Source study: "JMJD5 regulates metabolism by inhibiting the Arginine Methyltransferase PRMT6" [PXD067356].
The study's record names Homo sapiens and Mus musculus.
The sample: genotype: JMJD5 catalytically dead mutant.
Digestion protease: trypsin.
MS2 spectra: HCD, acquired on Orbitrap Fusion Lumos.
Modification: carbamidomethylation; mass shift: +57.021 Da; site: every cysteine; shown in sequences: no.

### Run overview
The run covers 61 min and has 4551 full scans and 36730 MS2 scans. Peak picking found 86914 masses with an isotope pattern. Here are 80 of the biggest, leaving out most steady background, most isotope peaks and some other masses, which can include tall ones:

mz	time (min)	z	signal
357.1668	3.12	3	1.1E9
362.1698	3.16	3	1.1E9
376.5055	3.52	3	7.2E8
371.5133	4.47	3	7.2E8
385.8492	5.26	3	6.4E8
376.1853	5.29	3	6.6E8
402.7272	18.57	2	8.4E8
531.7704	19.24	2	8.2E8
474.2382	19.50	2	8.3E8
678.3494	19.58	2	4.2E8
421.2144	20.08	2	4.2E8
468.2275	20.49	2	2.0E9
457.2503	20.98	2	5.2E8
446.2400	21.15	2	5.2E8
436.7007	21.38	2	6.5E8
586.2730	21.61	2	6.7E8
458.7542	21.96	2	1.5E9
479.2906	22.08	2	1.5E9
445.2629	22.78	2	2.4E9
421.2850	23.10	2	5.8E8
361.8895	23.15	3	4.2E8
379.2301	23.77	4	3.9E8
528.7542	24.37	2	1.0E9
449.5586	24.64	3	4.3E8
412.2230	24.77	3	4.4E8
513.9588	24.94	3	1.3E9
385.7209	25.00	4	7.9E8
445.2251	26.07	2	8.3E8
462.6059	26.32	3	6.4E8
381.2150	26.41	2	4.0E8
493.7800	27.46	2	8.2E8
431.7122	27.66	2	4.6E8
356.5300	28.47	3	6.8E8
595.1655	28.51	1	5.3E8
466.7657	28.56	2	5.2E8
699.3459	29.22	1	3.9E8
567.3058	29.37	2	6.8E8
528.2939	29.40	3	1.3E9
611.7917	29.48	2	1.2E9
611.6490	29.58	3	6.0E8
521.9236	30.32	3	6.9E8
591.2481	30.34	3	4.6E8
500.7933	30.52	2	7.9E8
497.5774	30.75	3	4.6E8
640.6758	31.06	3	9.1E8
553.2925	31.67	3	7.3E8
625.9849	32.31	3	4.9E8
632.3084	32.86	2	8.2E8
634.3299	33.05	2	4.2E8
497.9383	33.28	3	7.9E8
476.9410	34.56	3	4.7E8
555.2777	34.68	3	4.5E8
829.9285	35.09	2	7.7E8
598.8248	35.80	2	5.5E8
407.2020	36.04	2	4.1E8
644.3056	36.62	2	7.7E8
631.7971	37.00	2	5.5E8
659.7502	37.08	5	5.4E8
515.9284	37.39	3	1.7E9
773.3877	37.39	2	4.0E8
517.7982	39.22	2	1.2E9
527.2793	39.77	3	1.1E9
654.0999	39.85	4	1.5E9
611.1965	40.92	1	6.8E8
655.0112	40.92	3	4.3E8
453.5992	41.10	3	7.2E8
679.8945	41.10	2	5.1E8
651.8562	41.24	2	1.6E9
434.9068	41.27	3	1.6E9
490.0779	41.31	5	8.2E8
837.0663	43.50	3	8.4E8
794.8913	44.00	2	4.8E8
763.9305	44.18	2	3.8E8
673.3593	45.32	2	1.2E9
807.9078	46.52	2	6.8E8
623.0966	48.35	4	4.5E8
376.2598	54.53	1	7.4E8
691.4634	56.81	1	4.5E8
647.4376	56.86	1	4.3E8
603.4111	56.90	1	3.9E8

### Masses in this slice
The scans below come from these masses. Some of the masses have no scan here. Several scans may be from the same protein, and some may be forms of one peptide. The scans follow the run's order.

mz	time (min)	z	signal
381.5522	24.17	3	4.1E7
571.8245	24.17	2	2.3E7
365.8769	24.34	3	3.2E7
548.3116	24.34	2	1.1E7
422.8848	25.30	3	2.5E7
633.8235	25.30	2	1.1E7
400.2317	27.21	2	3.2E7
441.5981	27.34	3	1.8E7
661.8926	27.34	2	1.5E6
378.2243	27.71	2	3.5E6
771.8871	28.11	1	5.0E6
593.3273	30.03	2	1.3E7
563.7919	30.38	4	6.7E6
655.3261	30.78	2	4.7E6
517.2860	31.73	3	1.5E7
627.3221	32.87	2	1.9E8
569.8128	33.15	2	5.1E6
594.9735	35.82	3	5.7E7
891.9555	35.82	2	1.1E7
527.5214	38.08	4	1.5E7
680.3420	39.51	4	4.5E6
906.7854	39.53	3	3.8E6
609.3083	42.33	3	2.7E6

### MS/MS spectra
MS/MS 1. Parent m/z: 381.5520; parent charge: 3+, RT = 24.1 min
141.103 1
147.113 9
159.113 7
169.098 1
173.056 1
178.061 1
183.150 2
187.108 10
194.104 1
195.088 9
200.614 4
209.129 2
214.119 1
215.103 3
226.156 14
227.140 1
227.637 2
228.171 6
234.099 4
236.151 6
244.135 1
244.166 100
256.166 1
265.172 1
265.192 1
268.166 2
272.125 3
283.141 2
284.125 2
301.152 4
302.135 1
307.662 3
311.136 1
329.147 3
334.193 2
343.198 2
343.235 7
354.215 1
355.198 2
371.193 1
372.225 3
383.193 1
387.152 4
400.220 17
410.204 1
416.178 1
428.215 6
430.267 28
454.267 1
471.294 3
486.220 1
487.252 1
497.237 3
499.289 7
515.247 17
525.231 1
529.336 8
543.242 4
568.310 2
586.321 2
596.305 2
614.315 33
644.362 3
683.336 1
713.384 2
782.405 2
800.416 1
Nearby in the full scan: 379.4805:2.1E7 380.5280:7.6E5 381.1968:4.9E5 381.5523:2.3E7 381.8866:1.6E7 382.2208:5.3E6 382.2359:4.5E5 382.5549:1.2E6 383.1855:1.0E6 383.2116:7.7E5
Matched peaks:
| m/z | ion |
|---|---|
| 147.113 | y1 |
| 159.113 | internal-VS-CO |
| 169.098 | internal-VS-H2O |
| 173.056 | internal-GD |
| 187.108 | internal-VS |
| 200.614 | b4 2+ |
| 215.103 | internal-DV |
| 226.156 | y2-H2O |
| 227.140 | y2-NH3 |
| 228.171 | b2 |
| 244.166 | y2 |
| 256.166 | y5-H2O 2+ |
| 265.172 | y5 2+ |
| 268.166 | b3-NH3 |
| 272.125 | internal-GDV |
| 284.125 | internal-DVS-H2O |
| 301.152 | internal-KGD |
| 302.135 | internal-DVS |
| 307.662 | b6 2+ |
| 343.235 | y3 |
| 372.225 | a4 |
| 383.193 | b4-NH3 |
| 387.152 | internal-GDVD |
| 400.220 | b4 |
| 430.267 | y4 |
| 471.294 | a5 |
| 499.289 | b5 |
| 529.336 | y5 |
| 586.321 | a6 |
| 596.305 | b6-H2O |
| 614.315 | b6 |
| 644.362 | y6 |
| 713.384 | b7 |
| 782.405 | b8-H2O |
| 800.416 | b8 |
Ranked matches:
- VKGDVDVSVPK	0.99
From: Neuroblast differentiation-associated protein AHNAK (AHNAK, Q09666)

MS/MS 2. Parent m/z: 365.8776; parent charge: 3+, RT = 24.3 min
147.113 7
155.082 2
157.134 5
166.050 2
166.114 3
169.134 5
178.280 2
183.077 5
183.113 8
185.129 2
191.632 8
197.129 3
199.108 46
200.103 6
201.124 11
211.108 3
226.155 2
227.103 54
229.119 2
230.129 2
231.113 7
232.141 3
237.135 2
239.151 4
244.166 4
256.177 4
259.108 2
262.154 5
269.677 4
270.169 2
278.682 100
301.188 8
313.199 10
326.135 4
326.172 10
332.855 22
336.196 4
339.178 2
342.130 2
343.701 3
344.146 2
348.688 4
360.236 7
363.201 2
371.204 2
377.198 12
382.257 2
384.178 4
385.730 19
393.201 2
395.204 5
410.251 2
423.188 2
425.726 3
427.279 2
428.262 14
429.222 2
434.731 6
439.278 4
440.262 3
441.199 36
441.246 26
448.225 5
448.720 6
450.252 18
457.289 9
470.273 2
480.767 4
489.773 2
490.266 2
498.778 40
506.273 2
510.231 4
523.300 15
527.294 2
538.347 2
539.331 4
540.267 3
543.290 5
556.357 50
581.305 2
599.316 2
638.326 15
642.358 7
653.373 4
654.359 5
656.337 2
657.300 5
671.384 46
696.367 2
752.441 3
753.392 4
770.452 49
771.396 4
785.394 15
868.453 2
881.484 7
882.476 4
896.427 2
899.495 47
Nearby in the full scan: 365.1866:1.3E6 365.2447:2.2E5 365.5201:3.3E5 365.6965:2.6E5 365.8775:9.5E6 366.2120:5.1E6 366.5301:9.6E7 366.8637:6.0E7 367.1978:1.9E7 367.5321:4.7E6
Matched peaks:
| m/z | ion |
|---|---|
| 147.113 | y1 |
| 155.082 | internal-GP |
| 169.134 | a2 |
| 197.129 | b2 |
| 199.108 | internal-PE-CO |
| 201.124 | internal-EV-CO |
| 211.108 | internal-EV-H2O |
| 226.155 | y2-H2O |
| 227.103 | internal-PE |
| 229.119 | internal-EV |
| 244.166 | y2 |
| 256.177 | internal-VR |
| 270.169 | y5-NH3 2+ |
| 278.682 | y5 2+ |
| 301.188 | y3 |
| 313.199 | internal-VRG |
| 326.135 | internal-EVD-H2O |
| 326.172 | b3 |
| 332.855 | y9 3+ |
| 336.196 | y6 2+ |
| 344.146 | internal-EVD |
| 371.204 | internal-DVR |
| 385.730 | y7 2+ |
| 410.251 | internal-VRGP |
| 439.278 | y4-H2O |
| 440.262 | y4-NH3 |
| 441.199 | internal-PEVD |
| 441.246 | y8-H2O 2+ |
| 450.252 | y8 2+ |
| 457.289 | y4 |
| 470.273 | internal-VDVR |
| 489.773 | y9-H2O 2+ |
| 490.266 | y9-NH3 2+ |
| 498.778 | y9 2+ |
| 539.331 | y5-NH3 |
| 540.267 | b5 |
| 556.357 | y5 |
| 653.373 | y6-H2O |
| 654.359 | y6-NH3 |
| 671.384 | y6 |
| 696.367 | internal-PEVDVR |
| 752.441 | y7-H2O |
| 770.452 | y7 |
| 881.484 | y8-H2O |
| 882.476 | y8-NH3 |
| 899.495 | y8 |
Ranked matches:
- VPEVDVRGPK	0.99
From: Neuroblast differentiation-associated protein AHNAK (AHNAK, Q09666)
Another precursor seems to contribute: LAQFDYGRK, charge 3, m/z 366.53; its peaks: b2 185.129, y3 360.236, y4 523.300, y5 638.326, y6 785.394

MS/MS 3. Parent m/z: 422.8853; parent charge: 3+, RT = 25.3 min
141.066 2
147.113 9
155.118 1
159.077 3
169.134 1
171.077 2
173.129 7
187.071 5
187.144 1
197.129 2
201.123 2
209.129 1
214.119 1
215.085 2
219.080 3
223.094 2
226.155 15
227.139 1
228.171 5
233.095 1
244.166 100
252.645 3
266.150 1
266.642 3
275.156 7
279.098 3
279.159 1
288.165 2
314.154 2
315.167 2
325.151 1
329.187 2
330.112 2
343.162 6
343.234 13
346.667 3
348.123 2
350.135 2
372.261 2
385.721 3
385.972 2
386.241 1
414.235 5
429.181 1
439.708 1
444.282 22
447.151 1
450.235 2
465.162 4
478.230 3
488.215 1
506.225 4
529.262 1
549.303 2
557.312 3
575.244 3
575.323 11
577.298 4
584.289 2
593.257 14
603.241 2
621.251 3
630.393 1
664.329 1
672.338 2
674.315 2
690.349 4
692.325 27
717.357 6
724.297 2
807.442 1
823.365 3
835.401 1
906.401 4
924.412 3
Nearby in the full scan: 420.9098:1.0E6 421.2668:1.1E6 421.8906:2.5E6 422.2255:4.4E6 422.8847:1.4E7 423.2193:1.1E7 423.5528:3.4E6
Matched peaks:
| m/z | ion |
|---|---|
| 147.113 | y1 |
| 159.077 | internal-GE-CO |
| 169.134 | internal-VP-CO |
| 173.129 | internal-TV-CO |
| 187.071 | internal-GE |
| 197.129 | internal-VP |
| 201.123 | internal-TV |
| 215.085 | internal-MT-H2O |
| 226.155 | y2-H2O |
| 227.139 | y2-NH3 |
| 228.171 | b2 |
| 233.095 | internal-MT |
| 244.166 | y2 |
| 279.098 | internal-YD |
| 279.159 | y5-H2O 2+ |
| 288.165 | y5 2+ |
| 315.167 | internal-KGE |
| 330.112 | internal-DMT-H2O |
| 343.234 | y3 |
| 346.667 | b6 2+ |
| 348.123 | internal-DMT |
| 350.135 | internal-GEY |
| 386.241 | a4 |
| 414.235 | b4 |
| 444.282 | y4 |
| 465.162 | internal-GEYD |
| 478.230 | internal-KGEY |
| 549.303 | a5 |
| 557.312 | y5-H2O |
| 575.323 | y5 |
| 577.298 | b5 |
| 584.289 | y10 2+ |
| 664.329 | a6 |
| 672.338 | y6-H2O |
| 674.315 | b6-H2O |
| 690.349 | y6 |
| 692.325 | b6 |
| 823.365 | b7 |
| 835.401 | y7-H2O |
| 906.401 | b8-H2O |
| 924.412 | b8 |
Ranked matches:
- VKGEYDMTVPK	0.99
From: Neuroblast differentiation-associated protein AHNAK (AHNAK, Q09666)

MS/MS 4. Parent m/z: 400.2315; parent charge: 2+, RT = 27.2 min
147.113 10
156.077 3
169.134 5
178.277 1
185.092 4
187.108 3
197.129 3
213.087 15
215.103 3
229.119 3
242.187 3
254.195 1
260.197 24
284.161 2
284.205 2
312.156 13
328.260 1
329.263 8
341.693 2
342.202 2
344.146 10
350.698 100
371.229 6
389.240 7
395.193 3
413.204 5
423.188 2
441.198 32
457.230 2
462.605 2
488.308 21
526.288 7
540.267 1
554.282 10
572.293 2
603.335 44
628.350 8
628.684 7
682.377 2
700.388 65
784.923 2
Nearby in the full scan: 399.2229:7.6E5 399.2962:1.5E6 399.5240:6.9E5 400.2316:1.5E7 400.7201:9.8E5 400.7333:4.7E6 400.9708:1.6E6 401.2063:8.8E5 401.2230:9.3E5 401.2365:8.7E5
Matched peaks:
| m/z | ion |
|---|---|
| 147.113 | y1 |
| 169.134 | a2 |
| 185.092 | internal-PD-CO |
| 187.108 | internal-DV-CO |
| 197.129 | b2 |
| 213.087 | internal-PD |
| 215.103 | internal-DV |
| 229.119 | internal-VE |
| 242.187 | y2-H2O |
| 260.197 | y2 |
| 284.161 | a3 |
| 312.156 | b3 |
| 341.693 | y6-H2O 2+ |
| 342.202 | internal-VEL |
| 344.146 | internal-DVE |
| 350.698 | y6 2+ |
| 371.229 | y3-H2O |
| 389.240 | y3 |
| 441.198 | internal-PDVE |
| 457.230 | internal-DVEL |
| 488.308 | y4 |
| 540.267 | b5 |
| 554.282 | internal-PDVEL |
| 603.335 | y5 |
| 682.377 | y6-H2O |
| 700.388 | y6 |
Ranked matches:
- VPDVELK	0.50
- VPDVEIK	0.50
From: Neuroblast differentiation-associated protein AHNAK (AHNAK, Q09666)

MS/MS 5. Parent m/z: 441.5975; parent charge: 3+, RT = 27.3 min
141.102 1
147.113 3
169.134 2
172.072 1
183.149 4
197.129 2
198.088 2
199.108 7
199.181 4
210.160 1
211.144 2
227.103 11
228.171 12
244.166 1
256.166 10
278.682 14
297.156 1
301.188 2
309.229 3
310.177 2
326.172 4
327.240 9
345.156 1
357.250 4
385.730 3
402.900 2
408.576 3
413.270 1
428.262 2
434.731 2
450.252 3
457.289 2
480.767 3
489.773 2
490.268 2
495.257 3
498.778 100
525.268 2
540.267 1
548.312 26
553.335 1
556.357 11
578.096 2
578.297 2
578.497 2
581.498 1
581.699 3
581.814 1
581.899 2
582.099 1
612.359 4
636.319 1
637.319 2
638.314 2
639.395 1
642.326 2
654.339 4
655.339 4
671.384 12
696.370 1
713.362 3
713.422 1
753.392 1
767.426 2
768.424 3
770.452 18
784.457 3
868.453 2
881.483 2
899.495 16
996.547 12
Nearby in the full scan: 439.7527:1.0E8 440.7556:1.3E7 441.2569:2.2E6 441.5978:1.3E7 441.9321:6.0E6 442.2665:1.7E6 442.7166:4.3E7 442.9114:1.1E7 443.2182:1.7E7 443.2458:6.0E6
Compared with scan 2, the neutral mass is about 227.16 Da heavier. The peaks in common include scan 2's y5, y5 2+, y6, y7, y7 2+, y8, y8 2+ and y9 2+. Shifted by that mass, divided by the ion's charge: scan 2's b3 to 553.335 (b5 here), b5 to 767.426 (b7 here), y9 3+ to 408.576 (y11 3+ here).
Matched peaks:
| m/z | ion |
|---|---|
| 147.113 | y1 |
| 169.134 | internal-VP-CO |
| 197.129 | internal-VP |
| 199.108 | internal-PE-CO |
| 210.160 | b2-H2O |
| 211.144 | b2-NH3 |
| 227.103 | internal-PE |
| 228.171 | b2 |
| 244.166 | y2 |
| 278.682 | y5 2+ |
| 301.188 | y3 |
| 309.229 | b3-H2O |
| 326.172 | internal-VPE |
| 327.240 | b3 |
| 385.730 | y7 2+ |
| 408.576 | y11 3+ |
| 450.252 | y8 2+ |
| 457.289 | y4 |
| 489.773 | y9-H2O 2+ |
| 490.268 | y9-NH3 2+ |
| 498.778 | y9 2+ |
| 540.267 | internal-PEVDV |
| 548.312 | y10 2+ |
| 553.335 | b5 |
| 556.357 | y5 |
| 612.359 | y11 2+ |
| 671.384 | y6 |
| 696.370 | internal-PEVDVR |
| 767.426 | b7 |
| 770.452 | y7 |
| 881.483 | y8-H2O |
| 899.495 | y8 |
| 996.547 | y9 |
Ranked matches:
- VKVPEVDVRGPK	0.99
From: Neuroblast differentiation-associated protein AHNAK (AHNAK, Q09666)

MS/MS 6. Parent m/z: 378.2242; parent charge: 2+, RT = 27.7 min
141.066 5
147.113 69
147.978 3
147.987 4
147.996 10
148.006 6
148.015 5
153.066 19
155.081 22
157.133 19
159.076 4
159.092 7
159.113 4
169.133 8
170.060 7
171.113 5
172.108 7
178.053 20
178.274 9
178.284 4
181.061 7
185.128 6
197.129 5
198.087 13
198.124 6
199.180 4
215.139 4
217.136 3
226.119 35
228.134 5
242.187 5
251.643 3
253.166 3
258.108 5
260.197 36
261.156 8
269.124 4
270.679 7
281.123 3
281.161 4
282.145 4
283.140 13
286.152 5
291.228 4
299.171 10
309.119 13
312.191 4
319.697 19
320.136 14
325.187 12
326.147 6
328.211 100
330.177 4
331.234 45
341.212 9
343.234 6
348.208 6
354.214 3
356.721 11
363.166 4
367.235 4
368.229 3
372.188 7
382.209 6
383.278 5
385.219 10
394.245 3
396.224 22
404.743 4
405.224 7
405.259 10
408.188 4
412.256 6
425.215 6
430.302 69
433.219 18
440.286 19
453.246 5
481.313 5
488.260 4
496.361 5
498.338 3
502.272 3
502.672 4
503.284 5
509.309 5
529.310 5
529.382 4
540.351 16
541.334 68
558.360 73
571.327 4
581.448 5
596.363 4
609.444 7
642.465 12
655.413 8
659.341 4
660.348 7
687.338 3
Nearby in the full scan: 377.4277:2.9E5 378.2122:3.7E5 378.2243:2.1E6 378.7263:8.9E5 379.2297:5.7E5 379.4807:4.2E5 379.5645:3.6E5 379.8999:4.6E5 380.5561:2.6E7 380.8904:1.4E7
Matched peaks:
| m/z | ion |
|---|---|
| 147.113 | y1 |
| 157.133 | internal-AL-CO |
| 171.113 | internal-VA |
| 185.128 | internal-AL |
| 198.087 | b2 |
| 198.124 | internal-PQ-CO |
| 226.119 | internal-PQ |
| 228.134 | internal-QV |
| 242.187 | y2-H2O |
| 260.197 | y2 |
| 299.171 | internal-QVA |
| 309.119 | b3-NH3 |
| 319.697 | y6-NH3 2+ |
| 325.187 | internal-PQV |
| 326.147 | b3 |
| 328.211 | y6 2+ |
| 331.234 | y3 |
| 396.224 | internal-PQVA |
| 408.188 | b4-NH3 |
| 412.256 | internal-QVAL |
| 425.215 | b4 |
| 430.302 | y4 |
| 509.309 | internal-PQVAL |
| 541.334 | y5-NH3 |
| 558.360 | y5 |
| 655.413 | y6 |
Ranked matches:
- (+43.01)-GPQVALK	0.70
From: Neuroblast differentiation-associated protein AHNAK (AHNAK, Q09666), if the peptide is right

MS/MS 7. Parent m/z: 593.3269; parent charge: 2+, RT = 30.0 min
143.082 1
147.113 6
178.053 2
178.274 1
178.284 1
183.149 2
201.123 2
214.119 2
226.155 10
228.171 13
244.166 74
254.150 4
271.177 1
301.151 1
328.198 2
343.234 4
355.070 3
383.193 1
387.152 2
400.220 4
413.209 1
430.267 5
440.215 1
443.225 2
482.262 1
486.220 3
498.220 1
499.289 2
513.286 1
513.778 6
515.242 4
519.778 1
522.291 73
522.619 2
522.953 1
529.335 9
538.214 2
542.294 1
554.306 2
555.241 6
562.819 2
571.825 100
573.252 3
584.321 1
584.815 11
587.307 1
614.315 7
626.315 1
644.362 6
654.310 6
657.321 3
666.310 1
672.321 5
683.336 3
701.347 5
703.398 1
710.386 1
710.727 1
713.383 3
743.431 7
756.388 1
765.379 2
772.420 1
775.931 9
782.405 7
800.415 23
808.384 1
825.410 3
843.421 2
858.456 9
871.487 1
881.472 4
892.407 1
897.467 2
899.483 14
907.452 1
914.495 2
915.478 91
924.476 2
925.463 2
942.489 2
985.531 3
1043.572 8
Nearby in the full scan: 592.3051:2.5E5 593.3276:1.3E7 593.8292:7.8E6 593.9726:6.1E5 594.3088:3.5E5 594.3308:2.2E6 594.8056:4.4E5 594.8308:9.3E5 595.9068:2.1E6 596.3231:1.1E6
Relative to scan 1, this peptide measures about 43.01 Da heavier. Shared peaks include that scan's y1, y2, y3, y4, y5 and y6. Moved by the same mass: scan 1's b2 to 271.177, b4 to 443.225, b5 to 542.294, b6 to 657.321, b7 to 756.388.
Matched peaks:
| m/z | ion |
|---|---|
| 143.082 | b1 |
| 147.113 | y1 |
| 226.155 | y2-H2O |
| 244.166 | y2 |
| 254.150 | b2-NH3 |
| 271.177 | b2 |
| 301.151 | internal-KGD |
| 328.198 | b3 |
| 343.234 | y3 |
| 387.152 | internal-GDVD |
| 400.220 | internal-KGDV |
| 413.209 | b8-H2O 2+ |
| 430.267 | y4 |
| 443.225 | b4 |
| 513.286 | y10-H2O 2+ |
| 513.778 | y10-NH3 2+ |
| 522.291 | y10 2+ |
| 529.335 | y5 |
| 542.294 | b5 |
| 584.321 | p-H2O 2+ |
| 584.815 | p-NH3 2+ |
| 644.362 | y6 |
| 657.321 | b6 |
| 743.431 | y7 |
| 756.388 | b7 |
| 825.410 | b8-H2O |
| 843.421 | b8 |
| 858.456 | y8 |
| 897.467 | y9-H2O |
| 914.495 | a9 |
| 915.478 | y9 |
| 924.476 | b9-H2O |
| 925.463 | b9-NH3 |
| 942.489 | b9 |
| 1043.572 | y10 |
Ranked matches:
- (+43.01)-VKGDVDVSVPK	0.85
From: Neuroblast differentiation-associated protein AHNAK (AHNAK, Q09666)

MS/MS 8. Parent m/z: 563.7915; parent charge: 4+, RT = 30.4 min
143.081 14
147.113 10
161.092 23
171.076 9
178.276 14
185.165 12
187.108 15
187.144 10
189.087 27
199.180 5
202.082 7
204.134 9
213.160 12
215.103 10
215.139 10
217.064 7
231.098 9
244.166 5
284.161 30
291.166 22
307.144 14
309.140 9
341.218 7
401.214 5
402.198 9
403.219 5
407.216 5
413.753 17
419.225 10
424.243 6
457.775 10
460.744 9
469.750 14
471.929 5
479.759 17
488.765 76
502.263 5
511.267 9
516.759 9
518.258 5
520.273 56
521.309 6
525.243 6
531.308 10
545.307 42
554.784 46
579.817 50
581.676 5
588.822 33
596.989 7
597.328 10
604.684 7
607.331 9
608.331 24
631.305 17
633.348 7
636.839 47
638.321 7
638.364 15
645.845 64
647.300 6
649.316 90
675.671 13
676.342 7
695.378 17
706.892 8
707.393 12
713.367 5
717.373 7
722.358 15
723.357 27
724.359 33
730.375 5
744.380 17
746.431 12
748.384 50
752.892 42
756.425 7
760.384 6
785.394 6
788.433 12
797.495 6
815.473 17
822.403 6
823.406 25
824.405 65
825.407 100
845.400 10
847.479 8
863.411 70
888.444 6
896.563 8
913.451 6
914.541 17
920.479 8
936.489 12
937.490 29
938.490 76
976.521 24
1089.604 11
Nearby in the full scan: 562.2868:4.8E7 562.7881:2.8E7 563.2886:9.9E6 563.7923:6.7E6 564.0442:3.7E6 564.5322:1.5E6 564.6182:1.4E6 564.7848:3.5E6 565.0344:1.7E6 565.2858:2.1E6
Matched peaks:
| m/z | ion |
|---|---|
| 147.113 | y1 |
| 187.108 | y2-NH3 |
| 187.144 | internal-LT-CO |
| 202.082 | internal-SN |
| 204.134 | y2 |
| 215.103 | internal-VD |
| 215.139 | internal-LT |
| 231.098 | internal-TE |
| 291.166 | y3 |
| 401.214 | y4-H2O |
| 402.198 | y4-NH3 |
| 419.225 | y4 |
| 424.243 | b7 2+ |
| 479.759 | b8-H2O 2+ |
| 488.765 | b8 2+ |
| 502.263 | b13 3+ |
| 520.273 | y5 |
| 545.307 | b9 2+ |
| 579.817 | b10-H2O 2+ |
| 588.822 | b10 2+ |
| 631.305 | y6-H2O |
| 633.348 | b5 |
| 636.839 | b11-H2O 2+ |
| 645.845 | b11 2+ |
| 649.316 | y6 |
| 695.378 | b12 2+ |
| 730.375 | y7-H2O |
| 744.380 | b13-NH3 2+ |
| 746.431 | b6 |
| 748.384 | y7 |
| 752.892 | b13 2+ |
| 845.400 | y8-H2O |
| 847.479 | b7 |
| 863.411 | y8 |
| 976.521 | b8 |
| 1089.604 | b9 |
Ranked matches:
- IPRHELTEISNVDVETQSGK	0.99
From: Neuroblast differentiation-associated protein AHNAK (AHNAK, Q09666)

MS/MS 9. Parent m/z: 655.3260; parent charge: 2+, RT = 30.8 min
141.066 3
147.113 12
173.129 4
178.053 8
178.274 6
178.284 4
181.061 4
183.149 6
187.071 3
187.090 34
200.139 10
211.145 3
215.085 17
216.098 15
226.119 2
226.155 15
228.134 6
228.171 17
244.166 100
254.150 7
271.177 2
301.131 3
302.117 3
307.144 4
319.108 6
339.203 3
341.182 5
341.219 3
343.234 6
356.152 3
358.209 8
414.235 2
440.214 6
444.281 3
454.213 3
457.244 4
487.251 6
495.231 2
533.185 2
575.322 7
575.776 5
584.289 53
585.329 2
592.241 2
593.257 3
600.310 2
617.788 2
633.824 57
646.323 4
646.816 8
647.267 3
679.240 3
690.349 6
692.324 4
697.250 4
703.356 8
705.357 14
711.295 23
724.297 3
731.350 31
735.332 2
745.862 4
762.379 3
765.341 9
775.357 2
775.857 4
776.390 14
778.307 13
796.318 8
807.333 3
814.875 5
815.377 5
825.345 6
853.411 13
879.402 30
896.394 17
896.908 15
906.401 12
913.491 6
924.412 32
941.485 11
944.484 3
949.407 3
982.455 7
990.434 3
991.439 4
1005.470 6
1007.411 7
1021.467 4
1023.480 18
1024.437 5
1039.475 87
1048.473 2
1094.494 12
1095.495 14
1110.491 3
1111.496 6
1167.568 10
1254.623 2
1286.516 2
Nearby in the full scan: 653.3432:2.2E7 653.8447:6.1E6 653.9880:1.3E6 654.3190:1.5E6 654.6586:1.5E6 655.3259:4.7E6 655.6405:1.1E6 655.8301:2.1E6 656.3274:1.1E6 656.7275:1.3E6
Relative to scan 3, this peptide measures about 43.00 Da heavier. The peaks in common include that scan's y1, y2, y3, y4, y5, y6 and y10 2+. Shifted by that mass: scan 3's b2 to 271.177, b4 to 457.244, b6 to 735.332.
Matched peaks:
| m/z | ion |
|---|---|
| 147.113 | y1 |
| 226.155 | y2-H2O |
| 244.166 | y2 |
| 254.150 | b2-NH3 |
| 271.177 | b2 |
| 343.234 | y3 |
| 440.214 | b4-NH3 |
| 444.281 | y4 |
| 457.244 | b4 |
| 575.322 | y5 |
| 575.776 | y10-NH3 2+ |
| 584.289 | y10 2+ |
| 646.323 | p-H2O 2+ |
| 646.816 | p-NH3 2+ |
| 690.349 | y6 |
| 735.332 | b6 |
| 853.411 | y7 |
| 949.407 | b8-H2O |
| 982.455 | y8 |
| 1021.467 | y9-H2O |
| 1039.475 | y9 |
| 1048.473 | b9-H2O |
| 1167.568 | y10 |
Ranked matches:
- (+43.01)-VKGEYDMTVPK	0.90
From: Neuroblast differentiation-associated protein AHNAK (AHNAK, Q09666)

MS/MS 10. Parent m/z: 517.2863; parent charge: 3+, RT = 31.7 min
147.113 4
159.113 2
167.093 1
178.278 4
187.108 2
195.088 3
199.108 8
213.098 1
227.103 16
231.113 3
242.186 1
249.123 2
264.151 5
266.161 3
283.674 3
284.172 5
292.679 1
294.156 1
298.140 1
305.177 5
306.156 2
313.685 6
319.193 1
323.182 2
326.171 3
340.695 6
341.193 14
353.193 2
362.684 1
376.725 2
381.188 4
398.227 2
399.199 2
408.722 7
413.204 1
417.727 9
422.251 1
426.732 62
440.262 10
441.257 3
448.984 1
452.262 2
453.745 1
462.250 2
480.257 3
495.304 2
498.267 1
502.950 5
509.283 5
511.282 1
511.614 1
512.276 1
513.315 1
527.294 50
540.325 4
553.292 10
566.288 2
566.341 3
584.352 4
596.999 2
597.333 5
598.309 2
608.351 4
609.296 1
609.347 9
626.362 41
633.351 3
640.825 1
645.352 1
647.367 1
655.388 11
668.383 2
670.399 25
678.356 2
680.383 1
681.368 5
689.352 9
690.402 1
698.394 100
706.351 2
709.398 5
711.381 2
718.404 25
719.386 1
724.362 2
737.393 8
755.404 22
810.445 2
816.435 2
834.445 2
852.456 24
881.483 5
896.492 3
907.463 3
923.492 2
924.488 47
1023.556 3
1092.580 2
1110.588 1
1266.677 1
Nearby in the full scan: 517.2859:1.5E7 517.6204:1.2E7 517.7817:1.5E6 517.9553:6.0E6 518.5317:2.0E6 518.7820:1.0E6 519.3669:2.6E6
Matched peaks:
| m/z | ion |
|---|---|
| 147.113 | y1 |
| 159.113 | internal-VS-CO |
| 167.093 | internal-GH-CO |
| 187.108 | internal-VS |
| 195.088 | internal-GH |
| 199.108 | internal-PE-CO |
| 227.103 | internal-PE |
| 264.151 | y5 2+ |
| 266.161 | y2-H2O |
| 284.172 | y2 |
| 294.156 | internal-VGH |
| 298.140 | internal-APE |
| 305.177 | b6-H2O 2+ |
| 313.685 | y6 2+ |
| 323.182 | y3-H2O |
| 326.171 | internal-PEV |
| 340.695 | b7-H2O 2+ |
| 341.193 | y3 |
| 381.188 | internal-SVGH |
| 398.227 | b8 2+ |
| 413.204 | internal-PEVS |
| 417.727 | y8-H2O 2+ |
| 422.251 | y4-H2O |
| 426.732 | y8 2+ |
| 440.262 | y4 |
| 441.257 | b4 |
| 453.745 | b9-H2O 2+ |
| 462.250 | y9 2+ |
| 509.283 | y5-H2O |
| 511.282 | p-H2O 3+ |
| 511.614 | p-NH3 3+ |
| 527.294 | y5 |
| 540.325 | b5 |
| 608.351 | y6-H2O |
| 609.347 | b6-H2O |
| 626.362 | y6 |
| 633.351 | y12 2+ |
| 670.399 | a7 |
| 680.383 | b7-H2O |
| 681.368 | b7-NH3 |
| 698.394 | b7 |
| 709.398 | y14-H2O 2+ |
| 718.404 | y14 2+ |
| 737.393 | y7-H2O |
| 755.404 | y7 |
| 834.445 | y8-H2O |
| 852.456 | y8 |
| 896.492 | a9 |
| 907.463 | b9-NH3 |
| 923.492 | y9 |
| 924.488 | b9 |
| 1023.556 | b10 |
| 1092.580 | b11-H2O |
| 1110.588 | b11 |
| 1266.677 | b13 |
Ranked matches:
- (+43.01)-AGLRVSAPEVSVGHK	0.90
From: Neuroblast differentiation-associated protein AHNAK (AHNAK, Q09666)

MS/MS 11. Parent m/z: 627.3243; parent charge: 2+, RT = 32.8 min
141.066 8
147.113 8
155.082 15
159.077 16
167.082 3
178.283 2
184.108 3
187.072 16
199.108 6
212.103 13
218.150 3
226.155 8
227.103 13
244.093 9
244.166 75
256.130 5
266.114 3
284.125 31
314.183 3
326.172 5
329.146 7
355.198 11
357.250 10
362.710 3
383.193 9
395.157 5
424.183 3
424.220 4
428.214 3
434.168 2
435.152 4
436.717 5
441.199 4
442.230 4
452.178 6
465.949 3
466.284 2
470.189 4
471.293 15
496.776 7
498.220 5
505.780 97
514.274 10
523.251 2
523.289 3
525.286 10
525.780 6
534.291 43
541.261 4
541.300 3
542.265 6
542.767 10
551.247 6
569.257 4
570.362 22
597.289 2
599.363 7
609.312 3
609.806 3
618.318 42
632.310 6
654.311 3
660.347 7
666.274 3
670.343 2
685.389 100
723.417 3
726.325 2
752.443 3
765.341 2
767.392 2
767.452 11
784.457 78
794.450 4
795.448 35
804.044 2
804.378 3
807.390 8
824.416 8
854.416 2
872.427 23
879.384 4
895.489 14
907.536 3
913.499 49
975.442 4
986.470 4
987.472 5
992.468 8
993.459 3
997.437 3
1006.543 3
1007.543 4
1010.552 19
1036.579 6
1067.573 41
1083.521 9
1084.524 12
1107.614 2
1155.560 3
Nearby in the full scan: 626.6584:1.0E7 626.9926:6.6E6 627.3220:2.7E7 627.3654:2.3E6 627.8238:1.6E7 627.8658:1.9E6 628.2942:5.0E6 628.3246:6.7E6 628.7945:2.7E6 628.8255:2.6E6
Matched peaks:
| m/z | ion |
|---|---|
| 147.113 | y1 |
| 155.082 | internal-GP |
| 159.077 | a2 |
| 187.072 | b2 |
| 199.108 | internal-PE-CO |
| 226.155 | y2-H2O |
| 227.103 | internal-PE |
| 244.093 | b3 |
| 244.166 | y2 |
| 266.114 | internal-EGP-H2O |
| 284.125 | internal-EGP |
| 326.172 | internal-PEV |
| 329.146 | internal-DVN |
| 357.250 | y3 |
| 383.193 | internal-GPEV |
| 428.214 | internal-VDVN |
| 441.199 | internal-PEVD |
| 442.230 | internal-DVNL |
| 452.178 | b5-H2O |
| 470.189 | b5 |
| 471.293 | y4 |
| 496.776 | y9-H2O 2+ |
| 505.780 | y9 2+ |
| 525.286 | y10-H2O 2+ |
| 525.780 | y10-NH3 2+ |
| 534.291 | y10 2+ |
| 541.261 | a6 |
| 551.247 | b6-H2O |
| 569.257 | b6 |
| 570.362 | y5 |
| 618.318 | p-H2O 2+ |
| 654.311 | internal-PEVDVN |
| 666.274 | b7-H2O |
| 685.389 | y6 |
| 765.341 | b8-H2O |
| 784.457 | y7 |
| 879.384 | b9-H2O |
| 895.489 | y8-H2O |
| 913.499 | y8 |
| 992.468 | b10-H2O |
| 993.459 | b10-NH3 |
| 1010.552 | y9 |
| 1067.573 | y10 |
Ranked matches:
- GEGPEVDVNLPK	0.99
From: Neuroblast differentiation-associated protein AHNAK (AHNAK, Q09666)

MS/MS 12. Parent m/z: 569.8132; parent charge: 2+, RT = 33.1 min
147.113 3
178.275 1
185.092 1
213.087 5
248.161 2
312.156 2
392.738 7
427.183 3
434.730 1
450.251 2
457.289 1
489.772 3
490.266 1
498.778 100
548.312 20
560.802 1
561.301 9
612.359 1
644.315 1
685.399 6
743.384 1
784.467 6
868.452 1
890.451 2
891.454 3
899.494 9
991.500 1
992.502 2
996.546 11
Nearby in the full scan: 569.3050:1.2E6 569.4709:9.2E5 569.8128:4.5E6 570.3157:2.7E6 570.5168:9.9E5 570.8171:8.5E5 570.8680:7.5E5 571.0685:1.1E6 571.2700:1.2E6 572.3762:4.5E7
Matched peaks:
| m/z | ion |
|---|---|
| 147.113 | y1 |
| 185.092 | internal-PD-CO |
| 213.087 | internal-PD |
| 312.156 | internal-PDV |
| 392.738 | y7 2+ |
| 427.183 | internal-PDVD |
| 450.251 | y8 2+ |
| 457.289 | y4 |
| 489.772 | y9-H2O 2+ |
| 490.266 | y9-NH3 2+ |
| 498.778 | y9 2+ |
| 561.301 | p-NH3 2+ |
| 685.399 | y6 |
| 784.467 | y7 |
| 899.494 | y8 |
| 996.546 | y9 |
Ranked matches:
- (+43.01)-VPDVDIRGPK	0.85
From: Neuroblast differentiation-associated protein AHNAK (AHNAK, Q09666)

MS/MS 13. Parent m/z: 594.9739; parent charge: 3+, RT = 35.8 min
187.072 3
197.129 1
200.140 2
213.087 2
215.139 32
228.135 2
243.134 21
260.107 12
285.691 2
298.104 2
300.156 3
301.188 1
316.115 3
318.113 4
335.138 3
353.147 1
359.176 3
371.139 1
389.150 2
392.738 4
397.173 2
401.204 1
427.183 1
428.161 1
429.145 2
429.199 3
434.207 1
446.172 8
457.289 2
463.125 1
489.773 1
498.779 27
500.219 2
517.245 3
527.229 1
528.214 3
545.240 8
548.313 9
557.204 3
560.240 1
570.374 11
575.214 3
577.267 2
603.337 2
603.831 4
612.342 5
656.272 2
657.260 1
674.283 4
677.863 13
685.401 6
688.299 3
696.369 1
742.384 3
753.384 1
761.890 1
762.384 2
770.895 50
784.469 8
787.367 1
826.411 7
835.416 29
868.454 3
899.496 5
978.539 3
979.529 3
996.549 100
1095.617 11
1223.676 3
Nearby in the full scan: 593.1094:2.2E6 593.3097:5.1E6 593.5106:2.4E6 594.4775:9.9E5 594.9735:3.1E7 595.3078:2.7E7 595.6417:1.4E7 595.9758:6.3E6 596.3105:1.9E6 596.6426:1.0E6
Against scan 12, the neutral mass is about 644.29 Da heavier. Recurring here: scan 12's y4, y6, y7, y7 2+, y8, y9 and y9 2+.
Matched peaks:
| m/z | ion |
|---|---|
| 187.072 | internal-EG |
| 197.129 | internal-VP |
| 200.140 | internal-QV-CO |
| 213.087 | internal-PD |
| 215.139 | a2 |
| 228.135 | internal-QV |
| 243.134 | b2 |
| 260.107 | internal-MQ |
| 285.691 | y5 2+ |
| 298.104 | internal-EGE-H2O |
| 300.156 | b3 |
| 301.188 | y3 |
| 316.115 | internal-EGE |
| 318.113 | internal-GEM |
| 359.176 | internal-MQV |
| 371.139 | internal-EMQ-H2O |
| 389.150 | internal-EMQ |
| 392.738 | y7 2+ |
| 401.204 | a4 |
| 427.183 | internal-PDVD |
| 429.199 | b4 |
| 446.172 | internal-GEMQ |
| 457.289 | y4 |
| 489.773 | y9-H2O 2+ |
| 498.779 | y9 2+ |
| 548.313 | y10 2+ |
| 560.240 | b5 |
| 570.374 | y5 |
| 603.337 | y11-H2O 2+ |
| 603.831 | y11-NH3 2+ |
| 612.342 | y11 2+ |
| 677.863 | y12 2+ |
| 685.401 | y6 |
| 688.299 | b6 |
| 696.369 | internal-PDVDIR |
| 742.384 | y13 2+ |
| 761.890 | y14-H2O 2+ |
| 762.384 | y14-NH3 2+ |
| 770.895 | y14 2+ |
| 784.469 | y7 |
| 787.367 | b7 |
| 826.411 | y15-H2O 2+ |
| 835.416 | y15 2+ |
| 899.496 | y8 |
| 978.539 | y9-H2O |
| 979.529 | y9-NH3 |
| 996.549 | y9 |
| 1095.617 | y10 |
| 1223.676 | y11 |
Ranked matches:
- IEGEMQVPDVDIRGPK	0.99
From: Neuroblast differentiation-associated protein AHNAK (AHNAK, Q09666)

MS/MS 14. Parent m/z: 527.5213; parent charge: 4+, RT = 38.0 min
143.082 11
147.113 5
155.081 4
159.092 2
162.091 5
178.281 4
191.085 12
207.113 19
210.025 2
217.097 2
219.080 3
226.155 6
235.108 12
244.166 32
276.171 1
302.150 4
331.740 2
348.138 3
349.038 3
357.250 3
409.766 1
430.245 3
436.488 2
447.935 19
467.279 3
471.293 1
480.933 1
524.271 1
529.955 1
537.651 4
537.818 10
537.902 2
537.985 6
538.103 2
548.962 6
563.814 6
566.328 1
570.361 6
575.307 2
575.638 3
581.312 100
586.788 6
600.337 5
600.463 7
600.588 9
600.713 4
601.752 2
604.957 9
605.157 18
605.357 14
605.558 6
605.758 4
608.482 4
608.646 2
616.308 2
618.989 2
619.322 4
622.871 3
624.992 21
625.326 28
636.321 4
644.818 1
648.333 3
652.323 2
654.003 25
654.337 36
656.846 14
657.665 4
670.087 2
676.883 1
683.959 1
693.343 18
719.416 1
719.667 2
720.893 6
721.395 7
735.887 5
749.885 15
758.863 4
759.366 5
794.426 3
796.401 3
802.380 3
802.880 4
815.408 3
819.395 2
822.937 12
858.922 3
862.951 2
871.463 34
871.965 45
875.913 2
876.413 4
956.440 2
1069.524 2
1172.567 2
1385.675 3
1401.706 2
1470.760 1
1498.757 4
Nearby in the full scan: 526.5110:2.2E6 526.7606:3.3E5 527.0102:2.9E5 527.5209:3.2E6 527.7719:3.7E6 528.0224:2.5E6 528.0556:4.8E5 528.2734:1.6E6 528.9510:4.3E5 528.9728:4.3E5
Matched peaks:
| m/z | ion |
|---|---|
| 147.113 | y1 |
| 155.081 | internal-PG |
| 191.085 | internal-SM-CO |
| 207.113 | a2 |
| 217.097 | b2-H2O |
| 219.080 | internal-SM |
| 226.155 | y2-H2O |
| 235.108 | b2 |
| 244.166 | y2 |
| 276.171 | internal-FK |
| 302.150 | internal-PGF |
| 348.138 | b3-H2O |
| 357.250 | y3 |
| 430.245 | internal-PGFK |
| 471.293 | y4 |
| 480.933 | y13 3+ |
| 529.955 | y14 3+ |
| 548.962 | y15 3+ |
| 563.814 | y10 2+ |
| 570.361 | y5 |
| 581.312 | y16 3+ |
| 616.308 | internal-PGFKGE |
| 624.992 | y17 3+ |
| 625.326 | y17 3+ isotope |
| 648.333 | y12-NH3 2+ |
| 654.003 | y18 3+ |
| 654.337 | y18 3+ isotope |
| 656.846 | y12 2+ |
| 720.893 | y13 2+ |
| 721.395 | y13 2+ isotope |
| 794.426 | y14 2+ |
| 822.937 | y15 2+ |
| 862.951 | y16-NH3 2+ |
| 871.463 | y16 2+ |
| 871.965 | y16 2+ isotope |
| 875.913 | b16 2+ |
| 876.413 | b16 2+ isotope |
Ranked matches:
- FSMPGFKGEGREVDVNLPK	0.99
From: Neuroblast differentiation-associated protein AHNAK (AHNAK, Q09666)

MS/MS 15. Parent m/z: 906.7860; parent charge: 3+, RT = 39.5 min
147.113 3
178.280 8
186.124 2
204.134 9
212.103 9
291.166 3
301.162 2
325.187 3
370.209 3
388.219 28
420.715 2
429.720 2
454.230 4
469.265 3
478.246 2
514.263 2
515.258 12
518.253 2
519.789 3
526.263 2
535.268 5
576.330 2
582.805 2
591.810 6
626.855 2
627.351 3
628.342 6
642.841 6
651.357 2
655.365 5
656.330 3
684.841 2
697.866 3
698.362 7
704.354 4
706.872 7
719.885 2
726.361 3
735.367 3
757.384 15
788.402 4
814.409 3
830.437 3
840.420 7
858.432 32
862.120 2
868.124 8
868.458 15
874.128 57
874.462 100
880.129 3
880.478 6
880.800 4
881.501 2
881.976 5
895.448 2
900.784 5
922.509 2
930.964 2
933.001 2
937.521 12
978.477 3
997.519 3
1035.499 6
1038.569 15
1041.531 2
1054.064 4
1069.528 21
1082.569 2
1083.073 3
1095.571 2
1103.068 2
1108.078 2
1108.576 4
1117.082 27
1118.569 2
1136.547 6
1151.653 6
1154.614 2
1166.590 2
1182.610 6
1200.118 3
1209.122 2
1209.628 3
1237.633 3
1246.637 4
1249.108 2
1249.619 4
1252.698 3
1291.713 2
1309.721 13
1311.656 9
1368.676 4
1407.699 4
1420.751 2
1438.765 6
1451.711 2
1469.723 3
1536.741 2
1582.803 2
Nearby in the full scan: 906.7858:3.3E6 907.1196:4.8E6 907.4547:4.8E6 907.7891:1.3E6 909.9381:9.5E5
Matched peaks:
| m/z | ion |
|---|---|
| 147.113 | y1 |
| 186.124 | y2-H2O |
| 204.134 | y2 |
| 212.103 | internal-PN |
| 291.166 | y3 |
| 301.162 | b3 |
| 325.187 | internal-PNL |
| 370.209 | y4-H2O |
| 388.219 | y4 |
| 420.715 | b8-H2O 2+ |
| 429.720 | b8 2+ |
| 454.230 | internal-PNLE |
| 469.265 | y10-H3PO4 2+ |
| 478.246 | b9 2+ |
| 514.263 | y6-H3PO4 |
| 515.258 | b5 |
| 518.253 | y10 2+ |
| 519.789 | y11-H3PO4 2+ |
| 526.263 | b10-H2O 2+ |
| 535.268 | b10 2+ |
| 576.330 | y12-H3PO4 2+ |
| 582.805 | b11-H2O 2+ |
| 591.810 | b11 2+ |
| 626.855 | y13-H3PO4 2+ |
| 627.351 | y7-H3PO4 |
| 628.342 | b6 |
| 655.365 | y14-H3PO4 2+ |
| 656.330 | b12 2+ |
| 684.841 | b13 2+ |
| 704.354 | y14 2+ |
| 719.885 | y15-H3PO4 2+ |
| 726.361 | b14-H2O 2+ |
| 735.367 | b14 2+ |
| 757.384 | b7 |
| 830.437 | a8 |
| 840.420 | b8-H2O |
| 858.432 | b8 |
| 874.128 | p-H3PO4 3+ |
| 874.462 | p-H3PO4 3+ isotope |
| 881.976 | y18-H3PO4 2+ |
| 900.784 | p-H2O 3+ |
| 930.964 | y18 2+ |
| 937.521 | y10-H3PO4 |
| 978.477 | y9 |
| 997.519 | b19 2+ |
| 1035.499 | y10 |
| 1038.569 | y11-H3PO4 |
| 1041.531 | a10 |
| 1054.064 | b20 2+ |
| 1069.528 | b10 |
| 1082.569 | b21 2+ |
| 1083.073 | b21 2+ isotope |
| 1117.082 | b22-H3PO4 2+ |
| 1136.547 | y11 |
| 1151.653 | y12-H3PO4 |
| 1154.614 | a11 |
| 1182.610 | b11 |
| 1209.122 | b24-H3PO4 2+ |
| 1209.628 | b24-H3PO4 2+ isotope |
| 1237.633 | b25-H3PO4 2+ |
| 1249.108 | b24-H2O 2+ |
| 1249.619 | y12 |
| 1252.698 | y13-H3PO4 |
| 1309.721 | y14-H3PO4 |
| 1311.656 | b12 |
| 1368.676 | b13 |
| 1407.699 | y14 |
| 1438.765 | y15-H3PO4 |
| 1451.711 | b14-H2O |
| 1469.723 | b14 |
| 1536.741 | y15 |
| 1582.803 | b15 |
Ranked matches:
- GSRVDIETPNLEGTLTGPRLGS(+79.97)PSGK	0.99
From: Neuroblast differentiation-associated protein AHNAK (AHNAK, Q09666)

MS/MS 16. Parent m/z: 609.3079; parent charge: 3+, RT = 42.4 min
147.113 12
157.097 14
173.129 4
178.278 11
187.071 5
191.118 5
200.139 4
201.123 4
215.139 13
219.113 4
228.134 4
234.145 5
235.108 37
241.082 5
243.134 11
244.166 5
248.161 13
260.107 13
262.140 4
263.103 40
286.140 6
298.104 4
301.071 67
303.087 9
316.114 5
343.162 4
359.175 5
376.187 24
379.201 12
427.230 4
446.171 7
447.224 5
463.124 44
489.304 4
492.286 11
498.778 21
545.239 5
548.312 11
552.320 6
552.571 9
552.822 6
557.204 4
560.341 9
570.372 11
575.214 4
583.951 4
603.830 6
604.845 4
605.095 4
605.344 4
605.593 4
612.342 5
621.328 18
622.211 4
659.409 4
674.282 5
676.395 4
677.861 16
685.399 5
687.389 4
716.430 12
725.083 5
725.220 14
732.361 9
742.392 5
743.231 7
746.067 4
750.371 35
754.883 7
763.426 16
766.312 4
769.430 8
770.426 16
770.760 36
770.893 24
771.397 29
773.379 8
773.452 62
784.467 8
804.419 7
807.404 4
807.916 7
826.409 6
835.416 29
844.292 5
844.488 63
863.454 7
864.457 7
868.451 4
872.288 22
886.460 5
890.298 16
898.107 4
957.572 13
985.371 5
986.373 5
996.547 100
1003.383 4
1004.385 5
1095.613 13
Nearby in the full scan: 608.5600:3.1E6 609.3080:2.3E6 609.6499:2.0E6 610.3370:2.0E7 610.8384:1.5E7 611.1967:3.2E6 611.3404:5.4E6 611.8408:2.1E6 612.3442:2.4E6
Relative to scan 13, the neutral mass is about 43.00 Da heavier. The peaks in common include that scan's y9, y9 2+, y10, y10 2+, y11 2+, y12 2+, y14 2+ and y15 2+. Shifted by that mass: scan 13's b2 to 286.140, b3 to 343.162.
Matched peaks:
| m/z | ion |
|---|---|
| 147.113 | y1 |
| 157.097 | b1 |
| 244.166 | y2 |
| 286.140 | b2 |
| 298.104 | internal-EGE-H2O |
| 316.114 | internal-EGE |
| 343.162 | b3 |
| 359.175 | internal-MQV |
| 446.171 | internal-GEMQ |
| 498.778 | y9 2+ |
| 548.312 | y10 2+ |
| 570.372 | y5 |
| 603.830 | y11-NH3 2+ |
| 612.342 | y11 2+ |
| 677.861 | y12 2+ |
| 685.399 | y6 |
| 770.893 | y14 2+ |
| 771.397 | y14 2+ isotope |
| 784.467 | y7 |
| 826.409 | y15-H2O 2+ |
| 835.416 | y15 2+ |
| 996.547 | y9 |
| 1095.613 | y10 |
Ranked matches:
- (+43.01)-IEGEMQVPDVDIRGPK	0.85
From: Neuroblast differentiation-associated protein AHNAK (AHNAK, Q09666)

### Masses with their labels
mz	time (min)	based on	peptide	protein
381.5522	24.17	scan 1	VKGDVDVSVPK	AHNAK
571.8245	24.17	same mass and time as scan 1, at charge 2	VKGDVDVSVPK	AHNAK
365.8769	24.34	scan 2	VPEVDVRGPK	AHNAK
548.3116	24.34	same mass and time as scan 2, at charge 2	VPEVDVRGPK	AHNAK
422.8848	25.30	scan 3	VKGEYDMTVPK	AHNAK
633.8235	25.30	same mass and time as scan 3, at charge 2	VKGEYDMTVPK	AHNAK
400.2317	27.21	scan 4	VPDVELK (I or L uncertain)	AHNAK
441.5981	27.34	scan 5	VKVPEVDVRGPK	AHNAK
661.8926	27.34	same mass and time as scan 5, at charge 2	VKVPEVDVRGPK	AHNAK
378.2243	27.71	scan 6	(+43.01)-GPQVALK (uncertain)	AHNAK, if the peptide is right
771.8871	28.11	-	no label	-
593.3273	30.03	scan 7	(+43.01)-VKGDVDVSVPK	AHNAK
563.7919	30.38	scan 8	IPRHELTEISNVDVETQSGK	AHNAK
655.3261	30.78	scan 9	(+43.01)-VKGEYDMTVPK	AHNAK
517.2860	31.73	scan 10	(+43.01)-AGLRVSAPEVSVGHK	AHNAK
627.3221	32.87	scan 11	GEGPEVDVNLPK	AHNAK
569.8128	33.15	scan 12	(+43.01)-VPDVDIRGPK	AHNAK
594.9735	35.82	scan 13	IEGEMQVPDVDIRGPK	AHNAK
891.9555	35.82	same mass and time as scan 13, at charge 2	IEGEMQVPDVDIRGPK	AHNAK
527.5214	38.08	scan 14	FSMPGFKGEGREVDVNLPK	AHNAK
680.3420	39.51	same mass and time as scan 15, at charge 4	GSRVDIETPNLEGTLTGPRLGS(+79.97)PSGK	AHNAK
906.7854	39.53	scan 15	GSRVDIETPNLEGTLTGPRLGS(+79.97)PSGK	AHNAK
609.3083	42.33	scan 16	(+43.01)-IEGEMQVPDVDIRGPK	AHNAK

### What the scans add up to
- Scans 1, 2, 3, 4, 5, 7, 8, 9, 10, 11, 12, 13, 14, 15 and 16: 12 peptides of Neuroblast differentiation-associated protein AHNAK (AHNAK, Q09666). These scans cover residues 184-203, 327-341, 538-563, 598-609, 849-855, 960-970, 1092-1107, 1141-1152, 1209-1219 and 1262-1280 of its 5890 residues. Scan 6 may belong here too.